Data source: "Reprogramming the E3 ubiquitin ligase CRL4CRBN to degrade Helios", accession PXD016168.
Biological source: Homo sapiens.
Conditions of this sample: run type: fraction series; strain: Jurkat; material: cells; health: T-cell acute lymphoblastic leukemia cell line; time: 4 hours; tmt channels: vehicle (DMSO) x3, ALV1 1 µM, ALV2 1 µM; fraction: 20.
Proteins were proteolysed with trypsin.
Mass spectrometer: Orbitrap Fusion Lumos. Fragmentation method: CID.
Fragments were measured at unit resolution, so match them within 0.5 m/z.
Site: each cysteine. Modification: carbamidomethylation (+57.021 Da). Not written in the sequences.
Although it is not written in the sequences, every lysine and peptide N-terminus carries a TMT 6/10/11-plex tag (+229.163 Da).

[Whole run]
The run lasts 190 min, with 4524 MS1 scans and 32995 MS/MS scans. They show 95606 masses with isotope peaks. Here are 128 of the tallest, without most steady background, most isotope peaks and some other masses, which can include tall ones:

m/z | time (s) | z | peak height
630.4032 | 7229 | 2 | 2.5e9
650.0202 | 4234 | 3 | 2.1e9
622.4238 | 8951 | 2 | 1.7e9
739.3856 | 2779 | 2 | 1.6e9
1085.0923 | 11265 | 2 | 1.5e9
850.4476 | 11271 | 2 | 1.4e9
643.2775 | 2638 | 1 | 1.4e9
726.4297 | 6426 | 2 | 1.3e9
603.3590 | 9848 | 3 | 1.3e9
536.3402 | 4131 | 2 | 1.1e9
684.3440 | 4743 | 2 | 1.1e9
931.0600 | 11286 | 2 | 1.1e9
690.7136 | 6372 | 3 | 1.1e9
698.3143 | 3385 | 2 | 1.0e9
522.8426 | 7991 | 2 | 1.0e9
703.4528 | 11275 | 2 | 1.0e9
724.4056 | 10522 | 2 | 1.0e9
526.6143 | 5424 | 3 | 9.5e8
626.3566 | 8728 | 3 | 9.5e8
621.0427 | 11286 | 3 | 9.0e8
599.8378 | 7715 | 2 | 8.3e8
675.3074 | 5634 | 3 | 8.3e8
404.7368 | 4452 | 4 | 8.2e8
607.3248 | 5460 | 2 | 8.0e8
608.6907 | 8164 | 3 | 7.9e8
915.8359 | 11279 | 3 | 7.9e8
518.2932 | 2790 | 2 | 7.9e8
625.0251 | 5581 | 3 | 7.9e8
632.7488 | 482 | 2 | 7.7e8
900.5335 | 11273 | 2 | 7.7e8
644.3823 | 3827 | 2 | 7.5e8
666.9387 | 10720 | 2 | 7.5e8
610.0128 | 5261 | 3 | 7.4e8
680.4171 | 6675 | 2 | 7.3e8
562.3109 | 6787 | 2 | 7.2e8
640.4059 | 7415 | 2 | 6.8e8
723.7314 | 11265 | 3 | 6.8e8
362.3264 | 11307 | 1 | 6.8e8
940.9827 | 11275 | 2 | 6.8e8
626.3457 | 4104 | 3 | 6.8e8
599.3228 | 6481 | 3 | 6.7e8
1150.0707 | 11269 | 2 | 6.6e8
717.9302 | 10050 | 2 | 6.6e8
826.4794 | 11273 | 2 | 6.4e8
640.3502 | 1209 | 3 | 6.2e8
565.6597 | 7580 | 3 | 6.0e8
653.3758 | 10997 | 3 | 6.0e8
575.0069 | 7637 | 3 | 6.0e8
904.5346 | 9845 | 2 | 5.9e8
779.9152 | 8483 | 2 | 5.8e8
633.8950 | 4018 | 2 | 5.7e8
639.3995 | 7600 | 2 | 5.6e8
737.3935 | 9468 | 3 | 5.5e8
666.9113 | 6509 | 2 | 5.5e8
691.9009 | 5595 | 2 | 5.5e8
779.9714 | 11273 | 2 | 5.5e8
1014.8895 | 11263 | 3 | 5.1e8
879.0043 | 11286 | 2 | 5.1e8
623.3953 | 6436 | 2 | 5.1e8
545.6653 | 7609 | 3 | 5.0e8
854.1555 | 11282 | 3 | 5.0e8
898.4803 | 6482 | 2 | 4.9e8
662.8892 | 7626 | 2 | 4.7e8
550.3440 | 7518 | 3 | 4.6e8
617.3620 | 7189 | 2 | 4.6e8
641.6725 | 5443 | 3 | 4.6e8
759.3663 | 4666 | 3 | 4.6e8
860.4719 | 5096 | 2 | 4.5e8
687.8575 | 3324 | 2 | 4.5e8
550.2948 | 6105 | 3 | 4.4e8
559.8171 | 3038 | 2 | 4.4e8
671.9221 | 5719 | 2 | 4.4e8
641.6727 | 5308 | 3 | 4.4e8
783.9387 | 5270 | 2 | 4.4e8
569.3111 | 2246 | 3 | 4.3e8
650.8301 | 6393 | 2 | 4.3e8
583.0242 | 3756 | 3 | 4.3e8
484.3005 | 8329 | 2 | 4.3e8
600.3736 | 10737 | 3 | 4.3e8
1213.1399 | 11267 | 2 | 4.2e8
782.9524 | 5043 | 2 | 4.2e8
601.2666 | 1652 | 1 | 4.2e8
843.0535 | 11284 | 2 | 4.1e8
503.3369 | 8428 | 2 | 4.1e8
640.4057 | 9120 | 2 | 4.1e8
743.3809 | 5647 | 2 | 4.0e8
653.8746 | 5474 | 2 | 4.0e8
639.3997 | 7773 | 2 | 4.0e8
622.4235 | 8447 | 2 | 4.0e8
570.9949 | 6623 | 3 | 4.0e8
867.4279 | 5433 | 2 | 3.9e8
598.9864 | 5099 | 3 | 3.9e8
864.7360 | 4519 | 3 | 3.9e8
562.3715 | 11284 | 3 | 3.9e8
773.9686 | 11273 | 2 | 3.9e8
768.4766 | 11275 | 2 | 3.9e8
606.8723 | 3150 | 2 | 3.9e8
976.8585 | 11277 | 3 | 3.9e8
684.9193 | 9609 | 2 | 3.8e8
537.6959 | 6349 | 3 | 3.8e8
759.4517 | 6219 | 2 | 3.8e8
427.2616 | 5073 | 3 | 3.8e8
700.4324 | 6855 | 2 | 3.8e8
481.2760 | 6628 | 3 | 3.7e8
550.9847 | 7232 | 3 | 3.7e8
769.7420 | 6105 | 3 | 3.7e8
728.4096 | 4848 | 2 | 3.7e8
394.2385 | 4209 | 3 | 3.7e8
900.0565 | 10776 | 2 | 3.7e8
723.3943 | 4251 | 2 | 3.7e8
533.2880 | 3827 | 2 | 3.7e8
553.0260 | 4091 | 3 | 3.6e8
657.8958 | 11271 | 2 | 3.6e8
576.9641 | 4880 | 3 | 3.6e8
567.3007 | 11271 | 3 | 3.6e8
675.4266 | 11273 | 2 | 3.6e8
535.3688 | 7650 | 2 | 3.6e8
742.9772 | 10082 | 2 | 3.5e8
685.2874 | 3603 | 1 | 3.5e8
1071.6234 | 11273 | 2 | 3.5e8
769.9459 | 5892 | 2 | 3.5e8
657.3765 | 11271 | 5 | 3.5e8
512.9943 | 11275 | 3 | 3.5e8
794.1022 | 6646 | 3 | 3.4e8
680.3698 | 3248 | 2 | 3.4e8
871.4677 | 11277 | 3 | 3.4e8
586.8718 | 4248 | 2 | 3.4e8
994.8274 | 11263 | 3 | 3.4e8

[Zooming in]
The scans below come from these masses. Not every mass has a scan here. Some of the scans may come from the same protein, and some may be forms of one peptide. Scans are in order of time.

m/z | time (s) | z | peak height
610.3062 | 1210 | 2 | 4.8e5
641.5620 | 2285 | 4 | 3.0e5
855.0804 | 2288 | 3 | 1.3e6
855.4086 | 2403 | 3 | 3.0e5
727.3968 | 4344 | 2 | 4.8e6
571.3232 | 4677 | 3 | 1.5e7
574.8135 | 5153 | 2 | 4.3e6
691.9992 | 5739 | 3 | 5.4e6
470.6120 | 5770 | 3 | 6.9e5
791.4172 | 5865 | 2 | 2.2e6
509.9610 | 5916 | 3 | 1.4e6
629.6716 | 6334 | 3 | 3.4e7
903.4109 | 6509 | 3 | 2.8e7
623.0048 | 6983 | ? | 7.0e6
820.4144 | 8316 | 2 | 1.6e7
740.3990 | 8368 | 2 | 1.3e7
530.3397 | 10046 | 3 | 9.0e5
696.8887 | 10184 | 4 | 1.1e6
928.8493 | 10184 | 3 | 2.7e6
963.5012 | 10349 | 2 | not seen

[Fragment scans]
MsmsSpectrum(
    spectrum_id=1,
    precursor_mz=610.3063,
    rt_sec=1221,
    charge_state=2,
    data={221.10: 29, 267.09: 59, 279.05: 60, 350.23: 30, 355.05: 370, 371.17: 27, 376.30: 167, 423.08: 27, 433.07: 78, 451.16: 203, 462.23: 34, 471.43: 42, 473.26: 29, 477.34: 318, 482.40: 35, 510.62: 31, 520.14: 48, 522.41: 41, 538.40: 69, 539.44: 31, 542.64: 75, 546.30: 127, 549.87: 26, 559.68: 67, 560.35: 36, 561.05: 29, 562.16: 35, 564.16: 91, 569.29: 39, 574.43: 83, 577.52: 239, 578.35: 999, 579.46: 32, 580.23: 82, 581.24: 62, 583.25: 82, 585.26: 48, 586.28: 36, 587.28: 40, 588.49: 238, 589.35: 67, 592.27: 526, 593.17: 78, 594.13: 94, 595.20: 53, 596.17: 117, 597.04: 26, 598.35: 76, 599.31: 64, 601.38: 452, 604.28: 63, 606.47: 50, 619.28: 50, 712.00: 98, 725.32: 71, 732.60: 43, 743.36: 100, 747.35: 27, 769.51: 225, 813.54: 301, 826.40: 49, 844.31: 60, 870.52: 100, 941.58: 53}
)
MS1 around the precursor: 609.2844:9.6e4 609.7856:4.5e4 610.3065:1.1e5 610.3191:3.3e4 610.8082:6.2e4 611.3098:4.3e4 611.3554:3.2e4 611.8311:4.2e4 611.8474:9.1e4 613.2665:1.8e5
Possible identities:
  ADGQNIGCR (0.80)
Explained peaks:
451.16 → y8-18^2+
473.26 → b3
583.25 → b4-18
619.28 → y5
747.35 → y6

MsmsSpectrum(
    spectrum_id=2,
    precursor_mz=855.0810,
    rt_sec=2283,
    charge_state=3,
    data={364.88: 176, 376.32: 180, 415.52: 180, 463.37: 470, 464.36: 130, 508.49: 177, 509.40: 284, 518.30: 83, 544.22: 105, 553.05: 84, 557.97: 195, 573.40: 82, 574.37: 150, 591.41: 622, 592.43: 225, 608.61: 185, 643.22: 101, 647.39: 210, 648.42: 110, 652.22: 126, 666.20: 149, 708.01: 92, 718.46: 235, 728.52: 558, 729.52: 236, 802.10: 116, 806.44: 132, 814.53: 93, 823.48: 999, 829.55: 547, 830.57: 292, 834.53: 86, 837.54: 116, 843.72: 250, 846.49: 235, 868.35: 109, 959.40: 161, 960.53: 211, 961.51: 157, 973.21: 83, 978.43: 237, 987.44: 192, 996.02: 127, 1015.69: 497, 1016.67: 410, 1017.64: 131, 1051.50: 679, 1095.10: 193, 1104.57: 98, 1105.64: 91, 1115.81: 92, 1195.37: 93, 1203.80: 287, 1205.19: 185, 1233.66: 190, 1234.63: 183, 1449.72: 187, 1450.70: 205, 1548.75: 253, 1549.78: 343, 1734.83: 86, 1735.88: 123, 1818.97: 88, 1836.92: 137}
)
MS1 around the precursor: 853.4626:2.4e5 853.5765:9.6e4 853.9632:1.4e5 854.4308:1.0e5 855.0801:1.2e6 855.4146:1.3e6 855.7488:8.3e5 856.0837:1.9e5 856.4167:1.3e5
Possible identities:
  CQEAQNGSESEVWTHQSK (0.99)
Explained peaks:
364.88 → y4^2+
376.32 → y1
415.52 → y5^2+
463.37 → y2
464.36 → y2 isotope
508.49 → y6^2+
518.30 → b2
557.97 → y7^2+
573.40 → y3-18 or y13^3+
591.41 → y3
592.43 → y3 isotope
647.39 → b3
648.42 → b3 isotope
666.20 → y9^2+
718.46 → b4
728.52 → y4
729.52 → y4 isotope
829.55 → y5
830.57 → y5 isotope
846.49 → b5
959.40 → y15^2+
960.53 → b6
961.51 → b6 isotope
1015.69 → y6
1016.67 → y6 isotope
1104.57 → b8
1233.66 → b9
1234.63 → b9 isotope
1449.72 → b11
1450.70 → b11 isotope
1548.75 → b12
1734.83 → b13

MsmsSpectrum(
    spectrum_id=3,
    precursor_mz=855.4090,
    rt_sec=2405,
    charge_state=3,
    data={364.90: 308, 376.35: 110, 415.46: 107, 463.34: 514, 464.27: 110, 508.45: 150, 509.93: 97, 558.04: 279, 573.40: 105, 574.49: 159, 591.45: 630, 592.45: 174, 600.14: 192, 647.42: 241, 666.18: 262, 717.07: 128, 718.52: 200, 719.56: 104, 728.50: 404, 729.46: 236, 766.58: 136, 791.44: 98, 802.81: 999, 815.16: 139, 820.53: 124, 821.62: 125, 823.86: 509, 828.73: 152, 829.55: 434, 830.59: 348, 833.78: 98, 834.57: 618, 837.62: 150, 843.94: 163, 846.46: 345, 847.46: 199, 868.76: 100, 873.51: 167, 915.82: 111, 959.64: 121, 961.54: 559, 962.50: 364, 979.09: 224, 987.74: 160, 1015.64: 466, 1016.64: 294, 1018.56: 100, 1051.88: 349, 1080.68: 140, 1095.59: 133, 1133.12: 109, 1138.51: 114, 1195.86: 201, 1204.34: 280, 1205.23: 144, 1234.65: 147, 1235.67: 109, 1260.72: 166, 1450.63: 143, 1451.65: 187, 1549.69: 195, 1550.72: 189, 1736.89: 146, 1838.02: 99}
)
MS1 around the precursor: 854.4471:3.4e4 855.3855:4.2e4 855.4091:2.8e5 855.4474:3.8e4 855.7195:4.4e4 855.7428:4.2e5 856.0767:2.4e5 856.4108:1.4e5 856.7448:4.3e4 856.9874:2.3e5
Compared with scan 2, this peptide measures about 0.98 Da heavier. The peaks in common include that scan's y4^2+, y5, y5^2+, y6, y6^2+, y7^2+, y9^2+ and y15^2+.
Possible identities:
  CQEAQN[Deamidated]GSESEVWTHQSK (0.95)
Explained peaks:
364.90 → y4^2+
376.35 → y1
415.46 → y5^2+
463.34 → y2
464.27 → y2 isotope
508.45 → y6^2+
509.93 → b7^2+
558.04 → y7^2+
573.40 → y3-18
574.49 → y3-17
591.45 → y3
592.45 → y3 isotope
647.42 → b3
666.18 → y9^2+
717.07 → b11-18^2+
718.52 → b4
719.56 → b4 isotope
728.50 → y4
729.46 → y4 isotope
766.58 → b12-18^2+
802.81 → y12^2+
829.55 → y5
846.46 → b5
847.46 → b5 isotope
868.76 → b13^2+
959.64 → y15^2+
961.54 → b6
962.50 → b6 isotope
987.74 → b15^2+
1015.64 → y6
1016.64 → y6 isotope
1018.56 → b7
1051.88 → b16^2+
1234.65 → b9
1235.67 → b9 isotope
1450.63 → b11
1549.69 → b12
1550.72 → b12 isotope

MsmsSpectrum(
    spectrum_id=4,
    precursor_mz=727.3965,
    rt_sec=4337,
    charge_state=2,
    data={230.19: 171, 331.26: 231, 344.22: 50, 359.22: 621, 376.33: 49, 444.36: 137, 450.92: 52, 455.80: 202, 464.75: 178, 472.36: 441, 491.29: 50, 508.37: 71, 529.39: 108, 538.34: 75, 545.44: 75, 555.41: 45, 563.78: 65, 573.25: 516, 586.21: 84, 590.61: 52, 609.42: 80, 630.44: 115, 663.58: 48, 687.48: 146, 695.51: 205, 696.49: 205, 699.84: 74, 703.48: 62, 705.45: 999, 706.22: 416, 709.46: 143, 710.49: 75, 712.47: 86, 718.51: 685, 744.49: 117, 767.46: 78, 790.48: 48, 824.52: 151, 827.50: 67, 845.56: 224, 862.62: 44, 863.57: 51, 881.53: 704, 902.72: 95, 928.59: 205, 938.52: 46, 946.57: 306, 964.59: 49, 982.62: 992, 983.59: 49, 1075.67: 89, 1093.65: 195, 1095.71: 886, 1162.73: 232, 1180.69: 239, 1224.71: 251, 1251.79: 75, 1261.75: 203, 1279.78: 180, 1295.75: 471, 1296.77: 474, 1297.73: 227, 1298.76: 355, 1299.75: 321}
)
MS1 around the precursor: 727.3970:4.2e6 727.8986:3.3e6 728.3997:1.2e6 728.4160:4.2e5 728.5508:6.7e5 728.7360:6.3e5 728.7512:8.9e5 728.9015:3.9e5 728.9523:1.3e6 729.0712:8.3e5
Possible identities:
  ELTGGGTTFSVR (0.99)
Explained peaks:
331.26 → a1
344.22 → y3-17
359.22 → b1
444.36 → a2
472.36 → b2
491.29 → y4-17
508.37 → y4
545.44 → a3
555.41 → b3-18
573.25 → b3
609.42 → y5
630.44 → b4
687.48 → b5
718.51 → precursor-18^2+
744.49 → b6
767.46 → y7
824.52 → y8
827.50 → b7-18
845.56 → b7
863.57 → y9-18
881.53 → y9
928.59 → b8-18
946.57 → b8
964.59 → y10-18
982.62 → y10
983.59 → y10 isotope
1075.67 → b9-18
1093.65 → b9
1095.71 → y11
1162.73 → b10-18
1180.69 → b10
1251.79 → a11
1261.75 → b11-18
1279.78 → b11

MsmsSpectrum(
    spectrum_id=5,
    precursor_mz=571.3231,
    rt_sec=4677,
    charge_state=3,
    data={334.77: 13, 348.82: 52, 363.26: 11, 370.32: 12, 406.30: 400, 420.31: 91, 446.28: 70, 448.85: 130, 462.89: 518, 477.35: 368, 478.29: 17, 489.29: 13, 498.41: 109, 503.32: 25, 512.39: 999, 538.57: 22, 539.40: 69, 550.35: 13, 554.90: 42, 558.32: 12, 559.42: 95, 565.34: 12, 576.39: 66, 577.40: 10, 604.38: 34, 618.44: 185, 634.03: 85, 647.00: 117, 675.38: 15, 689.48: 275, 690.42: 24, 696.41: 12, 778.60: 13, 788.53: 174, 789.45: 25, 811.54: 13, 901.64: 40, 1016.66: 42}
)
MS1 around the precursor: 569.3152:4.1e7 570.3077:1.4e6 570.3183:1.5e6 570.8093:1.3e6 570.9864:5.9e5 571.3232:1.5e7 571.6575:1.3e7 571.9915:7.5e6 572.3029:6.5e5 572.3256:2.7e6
Possible identities:
  SQ[Deamidated]IHDIVLVGGSTR (0.98)
Explained peaks:
348.82 → b4^2+
406.30 → b5^2+
420.31 → y4
446.28 → b2
462.89 → b6^2+
477.35 → y5
478.29 → y5 isotope
503.32 → b7-18^2+
512.39 → b7^2+
559.42 → b3
576.39 → y6
577.40 → y6 isotope
618.44 → b9^2+
634.03 → y12^2+
647.00 → b10^2+
689.48 → y7
690.42 → y7 isotope
788.53 → y8
789.45 → y8 isotope
811.54 → b5
901.64 → y9
1016.66 → y10

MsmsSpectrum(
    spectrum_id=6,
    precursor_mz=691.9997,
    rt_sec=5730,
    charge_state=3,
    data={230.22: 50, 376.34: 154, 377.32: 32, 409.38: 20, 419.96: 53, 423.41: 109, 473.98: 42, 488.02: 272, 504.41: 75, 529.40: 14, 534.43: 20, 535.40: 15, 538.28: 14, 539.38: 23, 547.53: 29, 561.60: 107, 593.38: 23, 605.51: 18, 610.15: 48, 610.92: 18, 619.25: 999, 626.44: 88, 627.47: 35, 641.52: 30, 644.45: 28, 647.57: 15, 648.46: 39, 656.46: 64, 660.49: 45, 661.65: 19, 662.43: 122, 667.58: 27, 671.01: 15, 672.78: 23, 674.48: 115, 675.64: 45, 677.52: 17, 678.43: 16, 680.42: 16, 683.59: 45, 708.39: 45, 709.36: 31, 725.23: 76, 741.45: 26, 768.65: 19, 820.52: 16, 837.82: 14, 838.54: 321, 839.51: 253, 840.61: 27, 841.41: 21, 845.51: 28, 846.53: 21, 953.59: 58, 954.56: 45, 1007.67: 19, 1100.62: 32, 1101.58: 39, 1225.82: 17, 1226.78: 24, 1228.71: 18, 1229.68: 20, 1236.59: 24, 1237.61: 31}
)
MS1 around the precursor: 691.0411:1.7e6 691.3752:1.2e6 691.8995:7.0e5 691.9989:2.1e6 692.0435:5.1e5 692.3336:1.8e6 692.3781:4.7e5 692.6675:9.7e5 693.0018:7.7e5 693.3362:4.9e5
Possible identities:
  DFSEHEFDPDSYK (0.99)
Explained peaks:
376.34 → y1
377.32 → y1 isotope
419.96 → y5^2+
423.41 → b5^2+
488.02 → b6^2+
539.38 → y2
561.60 → b7^2+
619.25 → b8^2+
626.44 → y3
627.47 → y3 isotope
667.58 → b9^2+
708.39 → b4
741.45 → y4
838.54 → y5
845.51 → b5
953.59 → y6
954.56 → y6 isotope
1100.62 → y7
1229.68 → y8
1236.59 → b8

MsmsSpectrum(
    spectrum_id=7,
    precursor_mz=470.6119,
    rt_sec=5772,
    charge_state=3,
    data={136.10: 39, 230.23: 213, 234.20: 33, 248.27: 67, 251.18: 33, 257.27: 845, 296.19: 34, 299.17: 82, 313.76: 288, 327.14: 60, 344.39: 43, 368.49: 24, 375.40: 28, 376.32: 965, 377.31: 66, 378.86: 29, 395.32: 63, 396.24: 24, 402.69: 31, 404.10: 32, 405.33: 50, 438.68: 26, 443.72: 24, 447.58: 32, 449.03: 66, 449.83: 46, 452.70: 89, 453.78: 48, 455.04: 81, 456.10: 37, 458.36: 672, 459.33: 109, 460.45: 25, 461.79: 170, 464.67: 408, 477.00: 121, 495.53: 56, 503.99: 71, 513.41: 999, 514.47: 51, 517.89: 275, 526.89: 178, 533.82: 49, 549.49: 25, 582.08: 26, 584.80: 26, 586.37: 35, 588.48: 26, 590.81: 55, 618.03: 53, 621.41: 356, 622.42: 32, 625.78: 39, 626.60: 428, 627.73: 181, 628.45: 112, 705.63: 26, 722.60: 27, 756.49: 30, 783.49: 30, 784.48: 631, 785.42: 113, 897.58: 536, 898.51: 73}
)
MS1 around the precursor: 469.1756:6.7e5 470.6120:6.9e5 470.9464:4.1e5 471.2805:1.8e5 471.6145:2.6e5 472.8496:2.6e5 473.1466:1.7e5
Possible identities:
  LDYYLHK (0.99)
Explained peaks:
136.10 → imm. Y
257.27 → y2^2+
313.76 → y3^2+
376.32 → y1
377.31 → y1 isotope
395.32 → y4^2+
458.36 → b2
459.33 → b2 isotope
464.67 → precursor-18^3+
477.00 → y5^2+
513.41 → y2
514.47 → y2 isotope
517.89 → b6^2+
621.41 → b3
622.42 → b3 isotope
626.60 → y3
627.73 → y3 isotope
784.48 → b4
785.42 → b4 isotope
897.58 → b5
898.51 → b5 isotope

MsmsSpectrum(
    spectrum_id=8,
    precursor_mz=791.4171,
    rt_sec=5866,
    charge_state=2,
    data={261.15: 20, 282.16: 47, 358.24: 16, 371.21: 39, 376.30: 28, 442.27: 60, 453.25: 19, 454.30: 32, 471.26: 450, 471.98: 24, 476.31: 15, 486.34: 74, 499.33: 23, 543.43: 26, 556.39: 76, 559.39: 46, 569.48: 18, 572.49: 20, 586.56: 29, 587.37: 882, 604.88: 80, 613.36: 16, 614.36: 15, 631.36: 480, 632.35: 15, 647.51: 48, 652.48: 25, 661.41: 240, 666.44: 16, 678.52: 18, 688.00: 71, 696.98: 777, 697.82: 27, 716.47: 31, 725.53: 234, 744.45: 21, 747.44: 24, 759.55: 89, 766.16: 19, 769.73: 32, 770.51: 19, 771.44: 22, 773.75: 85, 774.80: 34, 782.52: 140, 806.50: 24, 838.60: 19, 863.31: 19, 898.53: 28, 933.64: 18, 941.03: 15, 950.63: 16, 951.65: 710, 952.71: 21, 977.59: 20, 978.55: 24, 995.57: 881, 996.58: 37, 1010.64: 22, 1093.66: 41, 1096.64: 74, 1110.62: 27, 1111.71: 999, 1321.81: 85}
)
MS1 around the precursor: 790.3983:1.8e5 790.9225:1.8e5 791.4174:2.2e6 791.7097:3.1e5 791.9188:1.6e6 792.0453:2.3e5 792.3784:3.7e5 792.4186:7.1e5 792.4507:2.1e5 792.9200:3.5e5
Possible identities:
  QQTPPGLCPLAGN (0.99)
Explained peaks:
261.15 → y3
454.30 → y5-17
471.26 → y5
486.34 → b2
559.39 → a3
587.37 → b3
631.36 → y6
632.35 → y6 isotope
666.44 → b4-18
744.45 → y7
782.52 → precursor-18^2+
898.53 → y9
933.64 → b7-18
951.65 → b7
952.71 → b7 isotope
977.59 → y10-18
978.55 → y10-17
995.57 → y10
996.58 → y10 isotope
1093.66 → b8-18
1096.64 → y11
1111.71 → b8
1321.81 → b10

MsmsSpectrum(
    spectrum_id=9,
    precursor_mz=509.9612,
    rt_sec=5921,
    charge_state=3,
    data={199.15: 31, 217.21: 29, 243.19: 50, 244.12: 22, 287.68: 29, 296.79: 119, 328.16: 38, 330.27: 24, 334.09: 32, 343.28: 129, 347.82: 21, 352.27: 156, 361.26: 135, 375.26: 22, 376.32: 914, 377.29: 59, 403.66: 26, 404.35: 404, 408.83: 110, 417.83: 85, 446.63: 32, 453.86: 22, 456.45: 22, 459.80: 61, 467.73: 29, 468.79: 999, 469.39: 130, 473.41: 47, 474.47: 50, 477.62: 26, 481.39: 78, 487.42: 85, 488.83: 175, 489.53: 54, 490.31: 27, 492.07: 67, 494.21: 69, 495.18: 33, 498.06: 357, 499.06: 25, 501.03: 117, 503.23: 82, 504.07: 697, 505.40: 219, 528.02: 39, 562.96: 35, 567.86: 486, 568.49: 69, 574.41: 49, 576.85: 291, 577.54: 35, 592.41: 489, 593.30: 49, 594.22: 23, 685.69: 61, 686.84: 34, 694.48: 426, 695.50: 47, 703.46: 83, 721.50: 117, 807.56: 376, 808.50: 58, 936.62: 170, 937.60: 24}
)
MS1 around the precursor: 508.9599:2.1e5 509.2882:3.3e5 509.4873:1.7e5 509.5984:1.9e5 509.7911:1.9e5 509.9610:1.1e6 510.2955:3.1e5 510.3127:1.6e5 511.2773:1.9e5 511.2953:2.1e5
Possible identities:
  YSTLLESEK (0.99)
Explained peaks:
296.79 → y3^2+
347.82 → b4^2+
352.27 → y4-18^2+
361.26 → y4^2+
376.32 → y1
377.29 → y1 isotope
404.35 → b5^2+
408.83 → y5-18^2+
417.83 → y5^2+
468.79 → b6^2+
474.47 → y6^2+
487.42 → y2-18
504.07 → precursor-18^3+
505.40 → y2
567.86 → b8-18^2+ or y8^2+
574.41 → y3-18
576.85 → b8^2+
592.41 → y3
593.30 → y3 isotope
694.48 → b4
695.50 → b4 isotope
703.46 → y4-18
721.50 → y4
807.56 → b5
808.50 → b5 isotope
936.62 → b6
937.60 → b6 isotope

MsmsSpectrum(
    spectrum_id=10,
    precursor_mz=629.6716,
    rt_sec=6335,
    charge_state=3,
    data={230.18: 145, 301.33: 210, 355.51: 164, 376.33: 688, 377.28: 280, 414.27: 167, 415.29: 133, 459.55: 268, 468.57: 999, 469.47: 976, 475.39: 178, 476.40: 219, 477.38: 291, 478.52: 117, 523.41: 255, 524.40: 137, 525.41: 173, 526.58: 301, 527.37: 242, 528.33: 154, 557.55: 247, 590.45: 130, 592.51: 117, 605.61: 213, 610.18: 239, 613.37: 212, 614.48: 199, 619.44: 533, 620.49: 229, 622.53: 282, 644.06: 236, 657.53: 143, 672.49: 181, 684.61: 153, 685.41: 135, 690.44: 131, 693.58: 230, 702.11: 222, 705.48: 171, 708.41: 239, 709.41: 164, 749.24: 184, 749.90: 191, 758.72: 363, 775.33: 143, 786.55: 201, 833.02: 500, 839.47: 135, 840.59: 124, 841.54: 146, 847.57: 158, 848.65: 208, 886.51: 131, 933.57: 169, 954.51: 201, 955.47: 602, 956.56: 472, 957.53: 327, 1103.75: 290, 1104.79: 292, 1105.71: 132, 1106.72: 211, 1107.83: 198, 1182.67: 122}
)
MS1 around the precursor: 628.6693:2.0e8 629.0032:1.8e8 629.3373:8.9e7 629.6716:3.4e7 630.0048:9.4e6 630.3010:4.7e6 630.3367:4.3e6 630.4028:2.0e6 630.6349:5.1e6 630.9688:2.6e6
Possible identities: none found

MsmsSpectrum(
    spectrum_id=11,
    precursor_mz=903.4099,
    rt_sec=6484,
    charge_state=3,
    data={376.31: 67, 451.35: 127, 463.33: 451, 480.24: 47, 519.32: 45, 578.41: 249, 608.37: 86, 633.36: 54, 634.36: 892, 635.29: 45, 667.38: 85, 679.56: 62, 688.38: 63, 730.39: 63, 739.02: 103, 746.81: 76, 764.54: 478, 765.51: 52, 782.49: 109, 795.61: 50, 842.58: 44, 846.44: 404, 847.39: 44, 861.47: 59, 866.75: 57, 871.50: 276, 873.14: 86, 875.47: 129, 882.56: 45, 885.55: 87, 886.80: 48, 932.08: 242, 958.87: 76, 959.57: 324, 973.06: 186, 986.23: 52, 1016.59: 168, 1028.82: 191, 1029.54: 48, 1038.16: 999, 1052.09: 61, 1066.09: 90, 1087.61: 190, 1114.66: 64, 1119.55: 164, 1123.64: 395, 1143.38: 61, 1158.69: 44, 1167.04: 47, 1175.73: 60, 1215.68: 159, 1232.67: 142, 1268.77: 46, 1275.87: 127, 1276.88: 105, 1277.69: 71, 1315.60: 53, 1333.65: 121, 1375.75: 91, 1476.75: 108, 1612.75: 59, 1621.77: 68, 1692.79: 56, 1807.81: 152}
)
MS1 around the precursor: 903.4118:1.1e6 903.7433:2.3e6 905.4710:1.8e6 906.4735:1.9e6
Possible identities:
  ECDPDLCLTCGAADHWDSK (0.99)
Explained peaks:
376.31 → y1
451.35 → y5^2+
463.33 → y2
519.32 → b2
578.41 → y3
608.37 → y9^2+
634.36 → b3
635.29 → b3 isotope
667.38 → b9^2+
679.56 → y10-18^2+
688.38 → y10^2+
739.02 → y11^2+
764.54 → y4
765.51 → y4 isotope
795.61 → y12^2+
846.44 → b5
847.39 → b5 isotope
875.47 → y13^2+
932.08 → y14^2+
959.57 → b6
973.06 → b15^2+
1016.59 → y6
1038.16 → y16^2+
1066.09 → b16^2+
1087.61 → y7
1114.66 → b17-18^2+
1119.55 → b7
1123.64 → b17^2+
1158.69 → y8
1175.73 → y18^2+
1215.68 → y9
1232.67 → b8
1315.60 → b9-18
1333.65 → b9
1375.75 → y10
1476.75 → y11
1621.77 → b12
1692.79 → b13
1807.81 → b14

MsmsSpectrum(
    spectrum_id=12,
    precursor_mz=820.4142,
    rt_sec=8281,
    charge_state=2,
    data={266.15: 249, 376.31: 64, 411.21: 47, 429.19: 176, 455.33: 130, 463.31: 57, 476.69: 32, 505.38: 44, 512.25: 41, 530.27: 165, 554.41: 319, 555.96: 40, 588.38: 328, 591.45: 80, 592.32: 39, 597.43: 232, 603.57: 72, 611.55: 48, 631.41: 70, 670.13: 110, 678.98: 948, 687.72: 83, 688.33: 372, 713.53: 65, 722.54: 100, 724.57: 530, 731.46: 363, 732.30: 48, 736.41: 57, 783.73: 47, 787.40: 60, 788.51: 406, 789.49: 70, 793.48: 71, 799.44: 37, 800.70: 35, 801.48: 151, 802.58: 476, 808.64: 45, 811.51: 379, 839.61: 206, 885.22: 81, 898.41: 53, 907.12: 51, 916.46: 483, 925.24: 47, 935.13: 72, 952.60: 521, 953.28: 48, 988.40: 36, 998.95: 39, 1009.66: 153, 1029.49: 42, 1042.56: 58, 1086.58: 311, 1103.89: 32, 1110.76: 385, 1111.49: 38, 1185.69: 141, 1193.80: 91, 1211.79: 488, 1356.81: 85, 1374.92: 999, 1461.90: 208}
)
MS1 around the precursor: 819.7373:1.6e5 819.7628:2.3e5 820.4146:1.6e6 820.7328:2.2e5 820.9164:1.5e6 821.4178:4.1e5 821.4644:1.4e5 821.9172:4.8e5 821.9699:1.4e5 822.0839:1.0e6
Possible identities:
  GPAVGIDLGTTYSC (0.99)
Explained peaks:
266.15 → y2
411.21 → y3-18
429.19 → y3
455.33 → b3
512.25 → y4-18
530.27 → y4
554.41 → b4
611.55 → b5
631.41 → y5
688.33 → y6
724.57 → b6
801.48 → y7
811.51 → precursor-18^2+
839.61 → b7
898.41 → y8-18
916.46 → y8
952.60 → b8
1009.66 → b9
1029.49 → y9
1086.58 → y10
1110.76 → b10
1185.69 → y11
1193.80 → b11-18
1211.79 → b11
1356.81 → b12-18
1374.92 → b12
1461.90 → b13

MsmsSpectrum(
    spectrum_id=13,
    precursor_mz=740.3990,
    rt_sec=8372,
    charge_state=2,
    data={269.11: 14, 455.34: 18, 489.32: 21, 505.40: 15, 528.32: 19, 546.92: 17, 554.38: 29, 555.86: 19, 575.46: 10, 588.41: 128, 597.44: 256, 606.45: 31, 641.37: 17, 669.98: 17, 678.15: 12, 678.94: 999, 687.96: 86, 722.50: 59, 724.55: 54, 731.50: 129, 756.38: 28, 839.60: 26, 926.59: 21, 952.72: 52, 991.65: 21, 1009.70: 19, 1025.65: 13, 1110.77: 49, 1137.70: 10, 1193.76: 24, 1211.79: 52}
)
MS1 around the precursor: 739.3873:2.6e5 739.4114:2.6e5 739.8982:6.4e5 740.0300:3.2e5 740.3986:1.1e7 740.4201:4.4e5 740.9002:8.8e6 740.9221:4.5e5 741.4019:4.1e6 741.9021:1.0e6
Relative to scan 12, the neutral mass is about 160.03 Da lighter. Shared peaks include scan 12's b3, b4, b6, b7, b8, b9, b10 and b11. Shifted by that mass: scan 12's y6 to 528.32 (y5 here), y8 to 756.38 (y7 here), y10 to 926.59 (y9 here).
Possible identities:
  GPAVGIDLGTTYS (0.99)
Explained peaks:
455.34 → b3
528.32 → y5
554.38 → b4
588.41 → y12-18^2+
724.55 → b6
731.50 → precursor-18^2+
756.38 → y7
839.60 → b7
926.59 → y9
952.72 → b8
991.65 → b9-18
1009.70 → b9
1110.77 → b10
1211.79 → b11

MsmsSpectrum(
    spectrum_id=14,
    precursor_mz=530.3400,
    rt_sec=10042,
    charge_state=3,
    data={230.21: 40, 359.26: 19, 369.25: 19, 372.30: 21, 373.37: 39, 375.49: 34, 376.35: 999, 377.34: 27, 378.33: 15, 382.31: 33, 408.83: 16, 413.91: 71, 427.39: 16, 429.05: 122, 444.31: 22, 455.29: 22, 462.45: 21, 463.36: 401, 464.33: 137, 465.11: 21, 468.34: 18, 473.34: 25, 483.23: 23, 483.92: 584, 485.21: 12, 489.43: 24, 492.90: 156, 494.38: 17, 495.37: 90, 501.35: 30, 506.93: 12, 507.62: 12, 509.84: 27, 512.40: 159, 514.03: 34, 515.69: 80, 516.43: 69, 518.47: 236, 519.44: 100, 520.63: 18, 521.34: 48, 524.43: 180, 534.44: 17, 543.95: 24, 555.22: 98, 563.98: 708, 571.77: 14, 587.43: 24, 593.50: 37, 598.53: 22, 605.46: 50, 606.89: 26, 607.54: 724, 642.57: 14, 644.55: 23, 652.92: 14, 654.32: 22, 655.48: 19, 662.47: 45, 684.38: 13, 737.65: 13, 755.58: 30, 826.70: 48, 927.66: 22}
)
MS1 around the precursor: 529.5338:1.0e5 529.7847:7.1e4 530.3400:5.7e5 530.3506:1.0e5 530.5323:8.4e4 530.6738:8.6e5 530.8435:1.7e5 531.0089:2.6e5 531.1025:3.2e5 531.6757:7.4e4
Possible identities:
  ILVSLATGAASK (0.99)
Explained peaks:
376.35 → y1
377.34 → y1 isotope
382.31 → y6^2+
413.91 → b6^2+
463.36 → y2
483.92 → b8-18^2+
492.90 → b8^2+
516.43 → y3-18
524.43 → precursor-18^3+
563.98 → b10^2+
587.43 → y4-18
605.46 → y4
607.54 → b11^2+
644.55 → y5-18
662.47 → y5
755.58 → b5
826.70 → b6
927.66 → b7

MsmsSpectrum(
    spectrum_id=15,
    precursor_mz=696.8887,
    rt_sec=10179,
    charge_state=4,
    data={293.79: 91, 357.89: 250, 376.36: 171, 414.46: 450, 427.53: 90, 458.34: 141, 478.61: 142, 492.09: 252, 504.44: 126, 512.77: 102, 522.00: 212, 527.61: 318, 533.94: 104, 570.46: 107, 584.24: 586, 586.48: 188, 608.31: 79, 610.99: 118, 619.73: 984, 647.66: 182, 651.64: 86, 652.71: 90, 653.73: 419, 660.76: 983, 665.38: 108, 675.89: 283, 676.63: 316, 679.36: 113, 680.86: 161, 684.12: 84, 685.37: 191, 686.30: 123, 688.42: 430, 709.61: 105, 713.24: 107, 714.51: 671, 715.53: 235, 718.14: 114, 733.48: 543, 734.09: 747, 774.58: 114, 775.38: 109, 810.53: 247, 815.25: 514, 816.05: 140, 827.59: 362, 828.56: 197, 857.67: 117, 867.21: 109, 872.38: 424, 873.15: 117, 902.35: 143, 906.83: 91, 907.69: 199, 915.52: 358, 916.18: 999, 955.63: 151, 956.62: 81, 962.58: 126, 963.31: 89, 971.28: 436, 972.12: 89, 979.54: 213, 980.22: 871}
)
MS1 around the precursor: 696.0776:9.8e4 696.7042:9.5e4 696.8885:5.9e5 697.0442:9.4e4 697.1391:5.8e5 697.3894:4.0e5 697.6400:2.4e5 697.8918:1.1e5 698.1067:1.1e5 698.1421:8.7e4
Possible identities:
  EVQQIQSNYDIAIAELHVQK (0.99)
Explained peaks:
376.36 → y1
458.34 → b2
504.44 → y2
527.61 → y7^2+
653.73 → y15^3+
675.89 → y10^2+
714.51 → b4
715.53 → b4 isotope
718.14 → b10^2+
733.48 → y11^2+
774.58 → b11^2+
815.25 → y12^2+
827.59 → b5
828.56 → b5 isotope
872.38 → y13^2+
915.52 → y14^2+
955.63 → b6
956.62 → b6 isotope
979.54 → y15^2+

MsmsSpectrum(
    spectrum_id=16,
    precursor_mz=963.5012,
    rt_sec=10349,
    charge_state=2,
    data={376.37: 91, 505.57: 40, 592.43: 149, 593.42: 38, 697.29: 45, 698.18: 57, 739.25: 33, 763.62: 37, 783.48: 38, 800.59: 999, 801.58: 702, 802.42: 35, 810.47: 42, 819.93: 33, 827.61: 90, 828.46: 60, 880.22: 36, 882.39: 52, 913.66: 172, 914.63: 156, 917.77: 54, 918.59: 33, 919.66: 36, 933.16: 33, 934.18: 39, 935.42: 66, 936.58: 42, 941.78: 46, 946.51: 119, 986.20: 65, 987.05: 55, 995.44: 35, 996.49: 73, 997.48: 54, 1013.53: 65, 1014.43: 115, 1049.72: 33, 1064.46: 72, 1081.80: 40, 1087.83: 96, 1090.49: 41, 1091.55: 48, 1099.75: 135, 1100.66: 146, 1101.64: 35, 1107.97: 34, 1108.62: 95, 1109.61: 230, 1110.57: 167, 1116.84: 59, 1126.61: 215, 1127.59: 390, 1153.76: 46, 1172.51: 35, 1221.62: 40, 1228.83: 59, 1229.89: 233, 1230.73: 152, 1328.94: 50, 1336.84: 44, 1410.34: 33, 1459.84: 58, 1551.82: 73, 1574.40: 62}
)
Possible identities: no peptide assigned

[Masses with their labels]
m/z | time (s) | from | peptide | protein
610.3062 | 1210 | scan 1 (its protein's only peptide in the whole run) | ADGQNIGCR (uncertain) | IL13RA2, if the peptide is right (rests on one peptide)
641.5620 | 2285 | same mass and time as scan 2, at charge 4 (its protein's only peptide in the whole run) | CQEAQNGSESEVWTHQSK | SUGT1 (rests on one peptide)
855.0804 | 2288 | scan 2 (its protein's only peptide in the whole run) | CQEAQNGSESEVWTHQSK | SUGT1 (rests on one peptide)
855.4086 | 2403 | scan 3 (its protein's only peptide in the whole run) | CQEAQN[Deamidated]GSESEVWTHQSK | SUGT1 (rests on one peptide)
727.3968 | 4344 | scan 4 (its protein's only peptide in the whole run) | ELTGGGTTFSVR | BRD1 (rests on one peptide)
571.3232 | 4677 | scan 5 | SQ[Deamidated]IHDIVLVGGSTR | HSPA8
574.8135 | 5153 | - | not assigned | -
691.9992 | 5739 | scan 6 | DFSEHEFDPDSYK | MARF1
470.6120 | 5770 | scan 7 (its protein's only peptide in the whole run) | LDYYLHK | TMEM135 (rests on one peptide)
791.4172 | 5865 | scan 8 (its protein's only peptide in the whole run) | QQTPPGLCPLAGN | REXO2 (rests on one peptide)
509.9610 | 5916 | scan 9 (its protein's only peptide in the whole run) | YSTLLESEK | ADA2 (rests on one peptide)
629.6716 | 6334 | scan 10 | not assigned | -
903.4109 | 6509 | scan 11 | ECDPDLCLTCGAADHWDSK | EZH2
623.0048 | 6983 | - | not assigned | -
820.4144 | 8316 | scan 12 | GPAVGIDLGTTYSC | HSPA8
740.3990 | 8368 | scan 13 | GPAVGIDLGTTYS | HSPA8
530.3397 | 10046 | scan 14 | ILVSLATGAASK | MARF1
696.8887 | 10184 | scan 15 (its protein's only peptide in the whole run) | EVQQIQSNYDIAIAELHVQK | KIF20B (rests on one peptide)
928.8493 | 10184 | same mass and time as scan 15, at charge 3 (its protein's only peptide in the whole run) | EVQQIQSNYDIAIAELHVQK | KIF20B (rests on one peptide)
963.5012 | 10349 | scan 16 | not assigned | -

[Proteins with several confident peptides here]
- Scans 5, 12 and 13: 3 peptides of Heat shock cognate 71 kDa protein (HSPA8, P11142). These scans cover residues 4-17 and 329-342 of its 646 residues.
- Scans 6 and 14: 2 peptides of Meiosis regulator and mRNA stability factor 1 (MARF1, Q9Y4F3). These scans cover residues 863-874 and 984-996 of its 1742 residues.